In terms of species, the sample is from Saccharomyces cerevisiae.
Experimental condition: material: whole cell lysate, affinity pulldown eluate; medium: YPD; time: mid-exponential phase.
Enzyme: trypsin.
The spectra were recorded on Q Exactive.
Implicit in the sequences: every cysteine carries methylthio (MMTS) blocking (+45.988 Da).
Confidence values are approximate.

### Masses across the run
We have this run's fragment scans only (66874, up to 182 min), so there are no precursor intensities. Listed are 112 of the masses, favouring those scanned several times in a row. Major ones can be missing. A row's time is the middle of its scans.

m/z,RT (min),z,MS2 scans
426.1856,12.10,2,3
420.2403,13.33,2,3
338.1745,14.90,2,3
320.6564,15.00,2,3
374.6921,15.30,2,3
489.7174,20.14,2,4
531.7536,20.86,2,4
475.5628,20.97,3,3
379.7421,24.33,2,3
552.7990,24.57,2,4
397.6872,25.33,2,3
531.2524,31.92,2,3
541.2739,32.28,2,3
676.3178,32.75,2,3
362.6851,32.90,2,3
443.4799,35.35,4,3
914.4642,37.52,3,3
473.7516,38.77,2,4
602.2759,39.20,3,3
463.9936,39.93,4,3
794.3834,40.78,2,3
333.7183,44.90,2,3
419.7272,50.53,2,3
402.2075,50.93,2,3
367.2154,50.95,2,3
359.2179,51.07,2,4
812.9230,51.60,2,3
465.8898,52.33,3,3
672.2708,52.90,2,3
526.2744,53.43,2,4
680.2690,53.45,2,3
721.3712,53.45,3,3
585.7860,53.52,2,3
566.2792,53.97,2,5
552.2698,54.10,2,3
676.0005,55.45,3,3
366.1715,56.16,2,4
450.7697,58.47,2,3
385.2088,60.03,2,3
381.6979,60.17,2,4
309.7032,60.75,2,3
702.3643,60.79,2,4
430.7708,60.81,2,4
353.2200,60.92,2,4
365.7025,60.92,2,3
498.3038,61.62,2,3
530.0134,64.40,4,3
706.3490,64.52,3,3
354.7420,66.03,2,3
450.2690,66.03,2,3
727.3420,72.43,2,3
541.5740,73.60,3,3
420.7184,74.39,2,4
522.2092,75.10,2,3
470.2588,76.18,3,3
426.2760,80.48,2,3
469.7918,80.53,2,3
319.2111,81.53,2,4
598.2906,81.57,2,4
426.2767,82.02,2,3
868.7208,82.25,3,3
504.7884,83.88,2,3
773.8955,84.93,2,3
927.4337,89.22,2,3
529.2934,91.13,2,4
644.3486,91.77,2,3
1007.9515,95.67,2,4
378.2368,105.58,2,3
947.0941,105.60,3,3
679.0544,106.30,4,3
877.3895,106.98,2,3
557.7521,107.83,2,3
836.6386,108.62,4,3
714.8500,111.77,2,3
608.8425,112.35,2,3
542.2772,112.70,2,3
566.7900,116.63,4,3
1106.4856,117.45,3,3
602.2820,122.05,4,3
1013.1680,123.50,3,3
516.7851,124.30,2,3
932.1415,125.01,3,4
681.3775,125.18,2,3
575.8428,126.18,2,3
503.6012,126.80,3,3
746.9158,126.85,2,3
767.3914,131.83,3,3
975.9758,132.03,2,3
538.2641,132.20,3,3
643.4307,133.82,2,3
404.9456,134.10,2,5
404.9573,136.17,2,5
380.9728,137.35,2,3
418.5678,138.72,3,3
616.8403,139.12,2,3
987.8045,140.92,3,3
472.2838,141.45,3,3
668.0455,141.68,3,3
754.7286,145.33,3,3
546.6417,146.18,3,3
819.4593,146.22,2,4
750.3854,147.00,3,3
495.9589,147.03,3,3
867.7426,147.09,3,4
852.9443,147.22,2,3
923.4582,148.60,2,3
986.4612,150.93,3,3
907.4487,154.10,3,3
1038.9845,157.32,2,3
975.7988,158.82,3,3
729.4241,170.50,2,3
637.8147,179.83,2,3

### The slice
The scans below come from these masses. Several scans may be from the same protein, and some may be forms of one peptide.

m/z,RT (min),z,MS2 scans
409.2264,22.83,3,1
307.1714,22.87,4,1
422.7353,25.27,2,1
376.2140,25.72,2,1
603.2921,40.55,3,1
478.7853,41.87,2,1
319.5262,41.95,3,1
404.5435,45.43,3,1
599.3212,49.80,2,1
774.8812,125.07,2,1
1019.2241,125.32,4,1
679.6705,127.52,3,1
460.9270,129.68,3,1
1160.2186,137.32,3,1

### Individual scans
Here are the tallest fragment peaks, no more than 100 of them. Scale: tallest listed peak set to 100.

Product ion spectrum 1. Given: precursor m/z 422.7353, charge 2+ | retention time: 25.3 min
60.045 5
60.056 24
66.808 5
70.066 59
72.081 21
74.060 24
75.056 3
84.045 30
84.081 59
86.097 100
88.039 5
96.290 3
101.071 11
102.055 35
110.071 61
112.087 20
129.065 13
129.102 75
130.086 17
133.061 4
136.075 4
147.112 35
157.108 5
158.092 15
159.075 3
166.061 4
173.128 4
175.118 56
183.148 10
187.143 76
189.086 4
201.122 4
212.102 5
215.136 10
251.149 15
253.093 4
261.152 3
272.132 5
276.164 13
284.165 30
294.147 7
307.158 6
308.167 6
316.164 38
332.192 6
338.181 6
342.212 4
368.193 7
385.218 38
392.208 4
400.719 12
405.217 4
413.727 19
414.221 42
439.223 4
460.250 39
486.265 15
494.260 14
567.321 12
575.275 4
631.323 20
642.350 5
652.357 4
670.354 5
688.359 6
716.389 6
Assignments: 175.12 -> y_1 +R, 460.25 -> y_4 +TPS, 575.28 -> y_5 +D, 688.36 -> y_6 +L, 385.22 -> b_3 +RLD, 486.27 -> b_4 +T, 670.35 -> b_6 +PS, 157.11 -> y_1-18, 158.09 -> y_1-17, 368.19 -> b_3-17, 642.35 -> a_6, 413.73 -> precursor-18^2, 414.22 -> precursor-17^2, 60.05 -> imm S, 70.07 -> imm P, 74.06 -> imm T, 86.10 -> imm L/I, 88.04 -> imm D, 112.09 -> imm R-17
Proposed sequence: RLDTPSR - confident, 99%
From: Nuclear cap-binding protein subunit 2 (CBC2, Q08920)

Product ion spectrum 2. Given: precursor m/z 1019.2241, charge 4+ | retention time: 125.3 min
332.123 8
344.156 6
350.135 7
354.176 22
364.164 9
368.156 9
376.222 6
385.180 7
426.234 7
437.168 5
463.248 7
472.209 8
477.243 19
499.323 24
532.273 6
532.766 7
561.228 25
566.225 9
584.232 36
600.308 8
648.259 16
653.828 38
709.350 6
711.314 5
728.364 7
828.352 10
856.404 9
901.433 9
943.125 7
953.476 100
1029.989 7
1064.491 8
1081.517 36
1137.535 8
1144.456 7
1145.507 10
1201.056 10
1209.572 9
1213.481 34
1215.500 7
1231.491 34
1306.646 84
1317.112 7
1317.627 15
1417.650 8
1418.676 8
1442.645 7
Assignments: 376.22 -> y_3 +TQK, 463.25 -> y_4 +S, 600.31 -> y_5 +H, 728.36 -> y_6 +Q, 953.48 -> y_8 +PQ, 477.24 -> y_8^2, 1081.52 -> y_9 +Q, 1306.65 -> y_11 +PQ, 653.83 -> y_11^2, 1209.57 -> y_20^2, 1317.11 -> y_22^2 +SQ, 584.23 -> b_5, 828.35 -> b_7 +PF, 1144.46 -> b_10 +SND, 1231.49 -> b_11 +S, 1064.49 -> y_9-17, 532.27 -> y_9-18^2, 532.77 -> y_9-17^2, 709.35 -> y_12-17^2, 901.43 -> y_15-17^2, 1201.06 -> y_20-17^2, 364.16 -> b_3-18, 566.23 -> b_5-18, 1213.48 -> b_11-18, 354.18 -> a_3, 332.12 -> internal FSD-18, 344.16 -> internal SQQ, 350.14 -> internal FSD, 385.18 -> internal QQQ, 426.23 -> internal PLSQ, 437.17 -> internal SFSD, 472.21 -> internal SQQQ, 561.23 -> internal PFSND, 648.26 -> internal PFSNDS
Proposed sequence: FSFSDPFSNDSPLSQQQSQQQQQQPQQPQQHSTQK - fairly confident, 90%
From: Protein WHI3 (WHI3, P34761)

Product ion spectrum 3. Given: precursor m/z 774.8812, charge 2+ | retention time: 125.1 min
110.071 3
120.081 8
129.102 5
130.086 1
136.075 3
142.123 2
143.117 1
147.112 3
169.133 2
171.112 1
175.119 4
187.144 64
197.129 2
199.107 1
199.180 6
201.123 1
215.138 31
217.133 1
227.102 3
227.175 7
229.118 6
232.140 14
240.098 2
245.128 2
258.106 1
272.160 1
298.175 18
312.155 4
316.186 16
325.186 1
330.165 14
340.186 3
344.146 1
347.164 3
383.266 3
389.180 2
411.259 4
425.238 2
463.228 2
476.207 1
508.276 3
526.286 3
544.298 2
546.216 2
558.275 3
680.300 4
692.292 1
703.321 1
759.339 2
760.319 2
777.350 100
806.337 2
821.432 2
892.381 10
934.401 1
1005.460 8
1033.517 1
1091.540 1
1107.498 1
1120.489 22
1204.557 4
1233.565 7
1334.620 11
Assignments: 175.12 -> y_1 +R, 232.14 -> y_2 +G, 347.16 -> y_3 +D, 476.21 -> y_4 +E, 680.30 -> y_6 +GF, 777.35 -> y_7 +P, 389.18 -> y_7^2, 892.38 -> y_8 +D, 1005.46 -> y_9 +L, 1120.49 -> y_10 +D, 1233.57 -> y_11 +I, 1334.62 -> y_12 +T, 215.14 -> b_2 +TI, 316.19 -> b_3 +T, 544.30 -> b_5 +ID, 759.34 -> y_7-18, 760.32 -> y_7-17, 197.13 -> b_2-18, 298.18 -> b_3-18, 411.26 -> b_4-18, 526.29 -> b_5-18, 187.14 -> a_2, 201.12 -> internal ID-28, 229.12 -> internal ID, 312.16 -> internal TID-18, 330.17 -> internal TID, 344.15 -> internal DLD, 546.22 -> internal PGFED, 120.08 -> imm F
Proposed sequence: TITIDLDPGFEDGR - confident, 99%
From: Nuclear cap-binding protein subunit 2 (CBC2, Q08920)

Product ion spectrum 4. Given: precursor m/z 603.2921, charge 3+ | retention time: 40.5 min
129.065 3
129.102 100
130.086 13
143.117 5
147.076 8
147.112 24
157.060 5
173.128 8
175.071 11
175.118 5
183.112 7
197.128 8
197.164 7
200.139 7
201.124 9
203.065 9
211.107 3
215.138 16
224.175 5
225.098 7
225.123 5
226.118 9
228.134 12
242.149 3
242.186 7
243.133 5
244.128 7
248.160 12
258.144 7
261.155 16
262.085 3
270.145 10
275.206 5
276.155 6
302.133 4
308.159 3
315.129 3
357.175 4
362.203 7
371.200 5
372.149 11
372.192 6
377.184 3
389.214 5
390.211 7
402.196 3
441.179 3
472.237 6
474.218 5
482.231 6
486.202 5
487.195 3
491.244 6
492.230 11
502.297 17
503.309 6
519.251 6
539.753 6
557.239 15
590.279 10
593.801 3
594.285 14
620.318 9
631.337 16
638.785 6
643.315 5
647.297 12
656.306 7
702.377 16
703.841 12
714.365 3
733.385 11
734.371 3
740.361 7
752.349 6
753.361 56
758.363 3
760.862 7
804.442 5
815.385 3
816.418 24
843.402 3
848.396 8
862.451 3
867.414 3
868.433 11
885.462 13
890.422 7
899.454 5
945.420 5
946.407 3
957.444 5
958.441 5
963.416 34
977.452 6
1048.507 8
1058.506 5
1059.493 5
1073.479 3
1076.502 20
Assignments: 175.12 -> y_1 +R, 390.21 -> y_4 +ASG, 519.25 -> y_5 +E, 656.31 -> y_6 +H, 753.36 -> y_7 +P, 377.18 -> y_7^2, 890.42 -> y_8 +H, 977.45 -> y_9 +S, 539.75 -> y_10^2 +T, 590.28 -> y_11^2 +T, 647.30 -> y_12^2 +N, 703.84 -> y_13^2 +L, 760.86 -> y_14^2 +N, 175.07 -> b_2 +SS, 402.20 -> b_4 +LN, 638.79 -> y_12-17^2, 752.35 -> y_14-17^2, 157.06 -> b_2-18, 270.15 -> b_3-18, 147.08 -> a_2
Proposed sequence: SSLNLNTTSHPHEASGR - confident, 99%
From: Protein WHI3 (WHI3, P34761)
Probably co-isolated: KLDDLEENTK, 2+, precursor 602.81. Ions: 147.11 -> y_1, 242.19 -> b_2, 248.16 -> y_2, 362.20 -> y_3, 472.24 -> b_4, 491.24 -> y_4, 714.37 -> b_6, 843.40 -> b_7, 848.40 -> y_7, 957.44 -> b_8, 1076.50 -> y_9

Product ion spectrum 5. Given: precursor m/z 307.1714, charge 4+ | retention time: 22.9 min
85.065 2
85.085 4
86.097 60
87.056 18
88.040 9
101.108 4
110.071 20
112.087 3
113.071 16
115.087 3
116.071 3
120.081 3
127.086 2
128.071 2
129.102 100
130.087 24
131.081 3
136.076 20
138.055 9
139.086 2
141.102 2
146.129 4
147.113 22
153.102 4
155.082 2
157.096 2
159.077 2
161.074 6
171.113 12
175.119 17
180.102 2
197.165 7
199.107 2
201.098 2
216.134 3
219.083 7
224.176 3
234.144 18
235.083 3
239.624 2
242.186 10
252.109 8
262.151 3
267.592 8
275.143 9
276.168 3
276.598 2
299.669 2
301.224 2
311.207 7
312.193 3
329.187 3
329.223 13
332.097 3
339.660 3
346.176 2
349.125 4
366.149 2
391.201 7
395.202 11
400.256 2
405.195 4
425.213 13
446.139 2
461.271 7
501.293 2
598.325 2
Assignments: 147.11 -> y_1 +K, 234.14 -> y_2 +S, 461.27 -> y_4 +NI, 598.33 -> y_5 +H, 299.67 -> y_5^2, 242.19 -> b_2 +KI, 400.26 -> b_4 +SA, 129.10 -> y_1-18, 130.09 -> y_1-17, 216.13 -> y_2-18, 405.20 -> y_7-17^2, 224.18 -> b_2-18, 311.21 -> b_3-18, 312.19 -> b_3-17, 101.11 -> a_1, 301.22 -> a_3, 366.15 -> internal NNH, 86.10 -> imm L/I, 87.06 -> imm N, 110.07 -> imm H
Proposed sequence: KISANNHNISK - confident, 99%
From: Very-long-chain enoyl-CoA reductase (TSC13, Q99190)

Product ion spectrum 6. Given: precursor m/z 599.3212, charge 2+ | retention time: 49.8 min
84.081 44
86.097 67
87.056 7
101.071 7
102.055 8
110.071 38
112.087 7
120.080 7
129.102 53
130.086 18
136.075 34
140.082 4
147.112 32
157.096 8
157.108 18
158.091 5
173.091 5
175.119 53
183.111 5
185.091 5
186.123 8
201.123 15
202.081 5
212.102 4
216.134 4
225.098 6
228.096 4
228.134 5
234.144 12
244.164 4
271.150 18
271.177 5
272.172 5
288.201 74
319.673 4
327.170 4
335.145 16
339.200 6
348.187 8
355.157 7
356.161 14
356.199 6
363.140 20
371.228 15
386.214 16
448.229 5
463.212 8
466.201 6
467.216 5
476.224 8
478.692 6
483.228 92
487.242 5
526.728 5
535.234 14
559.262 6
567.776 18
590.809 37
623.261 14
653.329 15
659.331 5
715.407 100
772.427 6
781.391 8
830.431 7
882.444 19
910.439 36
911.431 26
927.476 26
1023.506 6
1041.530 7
Assignments: 175.12 -> y_1 +R, 288.20 -> y_2 +L, 715.41 -> y_6, 830.43 -> y_7 +N(+0.98), 927.48 -> y_8 +P, 1041.53 -> y_9 +N, 271.15 -> b_2 +RN, 483.23 -> b_4 +PN(+0.98), 653.33 -> b_6 +GL, 327.17 -> b_6^2, 781.39 -> b_7 +Q, 910.44 -> b_8 +E, 1023.51 -> b_9 +L, 157.11 -> y_1-18, 158.09 -> y_1-17, 271.18 -> y_2-17, 466.20 -> b_4-17, 590.81 -> precursor-17^2, 212.10 -> internal NP, 86.10 -> imm L/I, 87.06 -> imm N, 101.07 -> imm Q, 102.06 -> imm E, 112.09 -> imm R-17
Proposed sequence: RNPN(+0.98)GLQELR - confident, 99%
From: Nuclear cap-binding protein subunit 2 (CBC2, Q08920)

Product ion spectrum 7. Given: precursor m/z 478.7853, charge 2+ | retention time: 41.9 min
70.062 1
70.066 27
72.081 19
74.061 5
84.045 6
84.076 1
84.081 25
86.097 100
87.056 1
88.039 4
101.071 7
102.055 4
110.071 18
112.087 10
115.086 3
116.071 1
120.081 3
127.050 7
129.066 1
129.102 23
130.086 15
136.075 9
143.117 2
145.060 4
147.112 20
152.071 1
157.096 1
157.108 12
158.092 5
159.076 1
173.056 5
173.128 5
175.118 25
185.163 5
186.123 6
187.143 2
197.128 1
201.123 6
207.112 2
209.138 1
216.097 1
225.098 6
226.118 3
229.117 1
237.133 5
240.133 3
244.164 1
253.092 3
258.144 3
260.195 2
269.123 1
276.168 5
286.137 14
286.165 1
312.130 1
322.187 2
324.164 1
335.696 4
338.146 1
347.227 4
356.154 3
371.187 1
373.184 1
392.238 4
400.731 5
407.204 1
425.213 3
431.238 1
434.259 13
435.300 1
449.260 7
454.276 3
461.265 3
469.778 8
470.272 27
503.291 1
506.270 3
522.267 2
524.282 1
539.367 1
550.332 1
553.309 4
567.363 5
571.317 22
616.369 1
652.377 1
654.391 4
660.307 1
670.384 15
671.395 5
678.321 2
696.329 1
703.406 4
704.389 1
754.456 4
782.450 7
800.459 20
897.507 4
Assignments: 175.12 -> y_1 +R, 503.29 -> y_4 +LSQ, 616.37 -> y_5 +L, 703.41 -> y_6 +S, 800.46 -> y_7 +P, 400.73 -> y_7^2, 454.28 -> b_4, 567.36 -> b_5 +L, 654.39 -> b_6 +S, 782.45 -> b_7 +Q, 157.11 -> y_1-18, 158.09 -> y_1-17, 373.18 -> y_3-17, 237.13 -> b_2-17, 324.16 -> b_3-17, 550.33 -> b_5-17, 539.37 -> a_5, 754.46 -> a_7, 469.78 -> precursor-18^2, 470.27 -> precursor-17^2, 70.07 -> imm P, 84.05 -> imm Q-17, 86.10 -> imm L/I, 101.07 -> imm Q, 112.09 -> imm R-17
Proposed sequence: RPSLLSQR - confident, 99%
From: Protein WHI3 (WHI3, P34761)
Probably co-isolated: GDIVHSSLK, 2+, precursor 478.26. Ions: 147.11 -> y_1, 173.06 -> b_2, 260.20 -> y_2, 286.14 -> b_3, 347.23 -> y_3, 434.26 -> y_4, 522.27 -> b_5, 571.32 -> y_5, 670.38 -> y_6, 696.33 -> b_7

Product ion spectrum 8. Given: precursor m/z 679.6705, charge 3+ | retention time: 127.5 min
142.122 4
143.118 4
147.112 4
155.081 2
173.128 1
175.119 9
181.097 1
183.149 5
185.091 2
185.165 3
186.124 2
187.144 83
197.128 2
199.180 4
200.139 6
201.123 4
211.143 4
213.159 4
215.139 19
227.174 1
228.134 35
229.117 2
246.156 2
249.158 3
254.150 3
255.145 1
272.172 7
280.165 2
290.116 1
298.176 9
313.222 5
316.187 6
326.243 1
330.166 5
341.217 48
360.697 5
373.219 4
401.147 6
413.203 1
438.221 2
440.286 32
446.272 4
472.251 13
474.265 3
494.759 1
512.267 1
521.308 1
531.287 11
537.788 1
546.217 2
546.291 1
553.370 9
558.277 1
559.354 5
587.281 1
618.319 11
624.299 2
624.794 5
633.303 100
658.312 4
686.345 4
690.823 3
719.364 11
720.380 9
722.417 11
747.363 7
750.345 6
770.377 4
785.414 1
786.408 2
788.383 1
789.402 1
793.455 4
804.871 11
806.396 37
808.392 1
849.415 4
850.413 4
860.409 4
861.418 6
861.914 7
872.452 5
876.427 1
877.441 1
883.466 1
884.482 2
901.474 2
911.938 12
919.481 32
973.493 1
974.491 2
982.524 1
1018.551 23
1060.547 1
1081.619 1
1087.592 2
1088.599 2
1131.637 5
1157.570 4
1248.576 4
Compared with scan 3, this peptide measures about 488.24 Da heavier. The peaks in common include scan 3's b_2, b_3 and y_1. Shifted by that mass, divided by the ion's charge: scan 3's y_2 to 720.38 (y_6 here), y_7^2 to 633.30 (y_11^2 here).
Assignments: 175.12 -> y_1 +R, 720.38 -> y_6, 360.70 -> y_6^2, 633.30 -> y_11^2, 690.82 -> y_12^2 +D, 747.36 -> y_13^2 +L, 804.87 -> y_14^2 +D, 861.42 -> y_15^2 +I, 911.94 -> y_16^2 +T, 215.14 -> b_2 +TI, 316.19 -> b_3 +T, 1248.58 -> y_11-17, 624.30 -> y_11-18^2, 624.79 -> y_11-17^2, 197.13 -> b_2-18, 298.18 -> b_3-18, 187.14 -> a_2, 330.17 -> internal TID, 546.22 -> internal PGFED, 861.91 -> y_15^2 isotope
Proposed sequence: TITIDLDPGFEDGRQFGR - fairly confident, 90%
From: Nuclear cap-binding protein subunit 2 (CBC2, Q08920)

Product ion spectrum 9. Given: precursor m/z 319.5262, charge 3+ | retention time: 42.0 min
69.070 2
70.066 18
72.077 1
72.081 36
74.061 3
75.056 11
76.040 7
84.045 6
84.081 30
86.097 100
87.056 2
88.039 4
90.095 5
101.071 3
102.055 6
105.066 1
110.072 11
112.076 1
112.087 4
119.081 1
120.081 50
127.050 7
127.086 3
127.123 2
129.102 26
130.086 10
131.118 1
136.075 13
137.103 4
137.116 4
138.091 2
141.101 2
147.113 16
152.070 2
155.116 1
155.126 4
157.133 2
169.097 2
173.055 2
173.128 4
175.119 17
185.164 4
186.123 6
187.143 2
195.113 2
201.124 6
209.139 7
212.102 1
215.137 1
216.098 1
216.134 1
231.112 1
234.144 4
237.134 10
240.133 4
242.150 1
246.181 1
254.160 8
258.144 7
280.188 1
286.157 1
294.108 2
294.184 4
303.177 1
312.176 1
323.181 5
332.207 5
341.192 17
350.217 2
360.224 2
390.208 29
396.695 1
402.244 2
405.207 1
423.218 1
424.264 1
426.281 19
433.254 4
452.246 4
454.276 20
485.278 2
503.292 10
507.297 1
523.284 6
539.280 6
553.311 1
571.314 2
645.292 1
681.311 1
Same neutral mass as scan 7, in a different charge state and at about the same time. Shared peaks include that scan's b_4, y_1 and y_4.
Assignments: 175.12 -> y_1 +R, 303.18 -> y_2 +Q, 390.21 -> y_3 +S, 503.29 -> y_4 +L, 254.16 -> b_2 +RP, 341.19 -> b_3 +S, 454.28 -> b_4 +L, 485.28 -> y_4-18, 237.13 -> b_2-17, 323.18 -> b_3-18, 426.28 -> a_4, 70.07 -> imm P, 84.05 -> imm Q-17, 86.10 -> imm L/I, 101.07 -> imm Q, 112.09 -> imm R-17
Proposed sequence: RPSLLSQR - confident, 99%
From: Protein WHI3 (WHI3, P34761)

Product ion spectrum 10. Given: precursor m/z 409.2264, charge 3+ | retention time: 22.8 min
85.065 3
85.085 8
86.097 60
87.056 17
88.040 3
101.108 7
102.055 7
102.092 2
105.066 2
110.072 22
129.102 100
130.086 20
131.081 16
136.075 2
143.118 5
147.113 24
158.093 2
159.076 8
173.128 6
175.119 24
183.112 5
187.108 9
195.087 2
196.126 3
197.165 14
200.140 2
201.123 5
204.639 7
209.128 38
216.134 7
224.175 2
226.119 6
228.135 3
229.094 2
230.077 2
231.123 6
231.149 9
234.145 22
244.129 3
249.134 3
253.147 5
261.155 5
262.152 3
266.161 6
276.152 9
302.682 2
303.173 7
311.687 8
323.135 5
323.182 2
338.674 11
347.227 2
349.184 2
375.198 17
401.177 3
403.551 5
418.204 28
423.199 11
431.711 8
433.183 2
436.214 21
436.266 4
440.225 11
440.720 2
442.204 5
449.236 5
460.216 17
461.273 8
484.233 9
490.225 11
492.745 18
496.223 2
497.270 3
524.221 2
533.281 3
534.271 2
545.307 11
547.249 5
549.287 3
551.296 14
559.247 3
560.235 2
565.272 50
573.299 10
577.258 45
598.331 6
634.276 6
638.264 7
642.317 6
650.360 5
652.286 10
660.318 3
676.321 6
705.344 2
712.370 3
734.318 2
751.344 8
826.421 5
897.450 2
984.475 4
Same neutral mass as scan 5, in a different charge state and at about the same time. Shared peaks include scan 5's y_1, y_2, y_4 and y_5.
Assignments: 147.11 -> y_1 +K, 234.15 -> y_2 +S, 347.23 -> y_3 +I, 461.27 -> y_4 +N, 598.33 -> y_5 +H, 712.37 -> y_6 +N, 826.42 -> y_7 +N, 897.45 -> y_8 +A, 449.24 -> y_8^2, 984.48 -> y_9 +S, 492.75 -> y_9^2, 549.29 -> y_10^2 +I, 440.23 -> b_8^2, 129.10 -> y_1-18, 130.09 -> y_1-17, 216.13 -> y_2-18, 440.72 -> y_8-17^2, 484.23 -> y_9-17^2, 224.18 -> b_2-18, 497.27 -> b_5-17, 431.71 -> b_8-17^2, 101.11 -> a_1, 403.55 -> precursor-17^3, 86.10 -> imm L/I, 87.06 -> imm N, 110.07 -> imm H
Proposed sequence: KISANNHNISK - confident, 99%
From: Very-long-chain enoyl-CoA reductase (TSC13, Q99190)

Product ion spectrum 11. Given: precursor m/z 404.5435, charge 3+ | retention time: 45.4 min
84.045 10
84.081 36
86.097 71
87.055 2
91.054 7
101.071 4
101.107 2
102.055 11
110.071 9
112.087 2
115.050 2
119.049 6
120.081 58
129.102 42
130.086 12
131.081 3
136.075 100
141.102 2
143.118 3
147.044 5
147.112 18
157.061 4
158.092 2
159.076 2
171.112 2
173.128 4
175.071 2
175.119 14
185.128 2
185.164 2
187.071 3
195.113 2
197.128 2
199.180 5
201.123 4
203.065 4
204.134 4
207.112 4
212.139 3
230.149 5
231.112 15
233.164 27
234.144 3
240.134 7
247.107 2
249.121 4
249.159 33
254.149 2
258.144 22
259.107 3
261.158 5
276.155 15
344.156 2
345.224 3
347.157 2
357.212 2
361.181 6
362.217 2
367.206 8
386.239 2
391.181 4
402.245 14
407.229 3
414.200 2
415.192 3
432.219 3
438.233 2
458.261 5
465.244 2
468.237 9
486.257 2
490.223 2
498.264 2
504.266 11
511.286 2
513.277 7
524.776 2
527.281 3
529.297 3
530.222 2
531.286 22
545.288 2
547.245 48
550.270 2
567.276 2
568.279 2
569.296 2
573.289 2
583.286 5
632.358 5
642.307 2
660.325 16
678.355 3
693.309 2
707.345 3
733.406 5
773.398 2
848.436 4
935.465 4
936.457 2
Assignments: 147.11 -> y_1 +K, 276.16 -> y_2 +E, 391.18 -> y_3 +D, 504.27 -> y_4 +L, 632.36 -> y_5 +K, 733.41 -> y_6 +T, 367.21 -> y_6^2, 848.44 -> y_7 +D, 935.47 -> y_8 +S, 468.24 -> y_8^2, 524.78 -> y_9^2 +L, 936.46 -> b_8, 129.10 -> y_1-18, 130.09 -> y_1-17, 258.14 -> y_2-18, 486.26 -> y_4-18, 249.16 -> a_2, 357.21 -> internal KLD, 458.26 -> internal DTKL, 84.05 -> imm E-18, 84.08 -> imm K-17, 86.10 -> imm L/I, 101.11 -> imm K, 102.06 -> imm E, 136.08 -> imm Y
Proposed sequence: YLSDTKLDEK - confident, 99%
From: Nuclear cap-binding protein subunit 2 (CBC2, Q08920)

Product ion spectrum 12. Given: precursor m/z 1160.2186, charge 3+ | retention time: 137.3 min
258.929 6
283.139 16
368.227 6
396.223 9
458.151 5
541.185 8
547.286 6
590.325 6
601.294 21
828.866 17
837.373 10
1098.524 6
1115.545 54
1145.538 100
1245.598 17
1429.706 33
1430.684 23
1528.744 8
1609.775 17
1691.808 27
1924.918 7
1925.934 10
Assignments: 1145.54 -> y_10, 1429.71 -> y_13 +GNL, 1528.74 -> y_14 +V, 1691.81 -> y_15 +Y, 590.33 -> b_6, 1115.55 -> b_11, 1098.52 -> b_11-17, 283.14 -> internal PAN, 458.15 -> internal NPPC
Proposed sequence: IPPPANPADQNPPCNTLYVGNLPSDATEQELR via the M+1 peak - tentative, 60% or other - tentative, 40%
From: Protein WHI3 (WHI3, P34761), if the peptide is right

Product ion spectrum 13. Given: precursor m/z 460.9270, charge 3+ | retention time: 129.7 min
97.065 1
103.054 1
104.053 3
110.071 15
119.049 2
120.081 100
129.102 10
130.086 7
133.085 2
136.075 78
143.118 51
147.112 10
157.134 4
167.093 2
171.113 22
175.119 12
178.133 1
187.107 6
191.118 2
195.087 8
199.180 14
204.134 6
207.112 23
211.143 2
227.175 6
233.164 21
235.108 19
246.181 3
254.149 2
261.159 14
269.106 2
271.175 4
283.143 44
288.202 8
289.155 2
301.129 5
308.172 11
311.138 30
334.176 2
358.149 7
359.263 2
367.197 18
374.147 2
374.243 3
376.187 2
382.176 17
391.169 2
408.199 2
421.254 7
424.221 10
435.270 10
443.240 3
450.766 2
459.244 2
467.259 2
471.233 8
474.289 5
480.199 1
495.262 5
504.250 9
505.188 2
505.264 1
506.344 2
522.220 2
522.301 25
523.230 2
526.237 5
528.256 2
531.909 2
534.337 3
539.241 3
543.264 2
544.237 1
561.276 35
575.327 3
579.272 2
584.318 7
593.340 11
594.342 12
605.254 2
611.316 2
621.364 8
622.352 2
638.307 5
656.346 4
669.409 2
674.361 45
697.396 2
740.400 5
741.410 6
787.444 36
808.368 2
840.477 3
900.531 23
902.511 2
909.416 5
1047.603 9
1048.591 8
Assignments: 147.11 -> y_1 +K, 204.13 -> y_2 +G, 367.20 -> y_3 +Y, 504.25 -> y_4 +H, 561.28 -> y_5 +G, 674.36 -> y_6 +L, 787.44 -> y_7 +I, 900.53 -> y_8 +L, 450.77 -> y_8^2, 1047.60 -> y_9 +F, 171.11 -> b_2 +VA, 334.18 -> b_3 +Y, 129.10 -> y_1-18, 130.09 -> y_1-17, 187.11 -> y_2-17, 143.12 -> a_2, 167.09 -> internal GH-28, 195.09 -> internal GH, 199.18 -> internal LI-28, 207.11 -> internal AY-28, 227.18 -> internal LI, 233.16 -> internal FL-28, 235.11 -> internal AY, 261.16 -> internal FL, 283.14 -> internal YF-28, 301.13 -> internal HY, 308.17 -> internal LGH, 311.14 -> internal YF, 358.15 -> internal GHY, 374.24 -> internal FLI, 382.18 -> internal AYF, 421.25 -> internal ILGH, 424.22 -> internal YFL, 471.23 -> internal LGHY, 495.26 -> internal AYFL, 110.07 -> imm H, 120.08 -> imm F, 136.08 -> imm Y
Proposed sequence: VAYFLILGHYGK - confident, 99%
From: Very-long-chain enoyl-CoA reductase (TSC13, Q99190)

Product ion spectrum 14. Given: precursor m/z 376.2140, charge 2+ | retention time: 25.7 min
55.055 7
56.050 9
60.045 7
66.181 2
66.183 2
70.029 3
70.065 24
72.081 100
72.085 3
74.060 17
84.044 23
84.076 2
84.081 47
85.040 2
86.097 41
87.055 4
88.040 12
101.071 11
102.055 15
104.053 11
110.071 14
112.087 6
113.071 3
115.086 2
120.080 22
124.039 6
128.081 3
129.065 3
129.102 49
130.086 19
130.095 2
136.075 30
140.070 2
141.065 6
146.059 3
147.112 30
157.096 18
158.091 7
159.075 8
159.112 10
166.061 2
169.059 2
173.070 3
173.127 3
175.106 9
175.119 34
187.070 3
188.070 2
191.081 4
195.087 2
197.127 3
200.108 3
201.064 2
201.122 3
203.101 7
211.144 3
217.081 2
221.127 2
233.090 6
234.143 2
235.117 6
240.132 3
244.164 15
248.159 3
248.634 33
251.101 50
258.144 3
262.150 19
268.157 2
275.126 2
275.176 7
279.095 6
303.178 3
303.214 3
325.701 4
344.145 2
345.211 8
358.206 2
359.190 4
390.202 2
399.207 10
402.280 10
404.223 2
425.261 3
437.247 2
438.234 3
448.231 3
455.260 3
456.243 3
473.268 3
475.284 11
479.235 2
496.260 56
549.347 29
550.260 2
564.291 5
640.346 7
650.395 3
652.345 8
Assignments: 175.12 -> y_1 +R, 262.15 -> y_2 +S, 399.21 -> y_3 +H, 496.26 -> y_4 +P, 248.63 -> y_4^2, 652.35 -> y_6 +GV, 157.10 -> b_2 +VG, 158.09 -> y_1-17, 479.24 -> y_4-17, 129.10 -> a_2, 60.05 -> imm S, 70.07 -> imm P, 72.08 -> imm V, 110.07 -> imm H, 112.09 -> imm R-17
Proposed sequence: VGVPHSR - confident, 98%
From: Nuclear cap-binding protein subunit 2 (CBC2, Q08920)

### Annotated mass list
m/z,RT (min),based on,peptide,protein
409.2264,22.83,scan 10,KISANNHNISK,TSC13
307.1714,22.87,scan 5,KISANNHNISK,TSC13
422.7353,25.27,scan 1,RLDTPSR,CBC2
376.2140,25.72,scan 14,VGVPHSR,CBC2
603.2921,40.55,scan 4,SSLNLNTTSHPHEASGR,WHI3
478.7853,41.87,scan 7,RPSLLSQR,WHI3
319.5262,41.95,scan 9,RPSLLSQR,WHI3
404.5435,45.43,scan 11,YLSDTKLDEK,CBC2
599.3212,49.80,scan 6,RNPN(+0.98)GLQELR,CBC2
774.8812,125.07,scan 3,TITIDLDPGFEDGR,CBC2
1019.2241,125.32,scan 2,FSFSDPFSNDSPLSQQQSQQQQQQPQQPQQHSTQK,WHI3
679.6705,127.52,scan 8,TITIDLDPGFEDGRQFGR,CBC2
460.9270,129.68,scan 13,VAYFLILGHYGK,TSC13
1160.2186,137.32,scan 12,IPPPANPADQNPPCNTLYVGNLPSDATEQELR via the M+1 peak (uncertain),"WHI3, if the peptide is right"

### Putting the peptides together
- Scans 1, 3, 6, 8, 11 and 14: 6 peptides of Nuclear cap-binding protein subunit 2 (CBC2, Q08920). These scans cover residues 17-23, 31-40, 106-133 and 163-169 of its 208 residues.
- Scans 2, 4, 7 and 9: 3 peptides of Protein WHI3 (WHI3, P34761). These scans cover residues 36-52, 223-230 and 233-267 of its 661 residues. Scan 12 may belong here too.
- Scans 5, 10 and 13: 2 peptides of Very-long-chain enoyl-CoA reductase (TSC13, Q99190). These scans cover residues 31-41 and 129-140 of its 310 residues.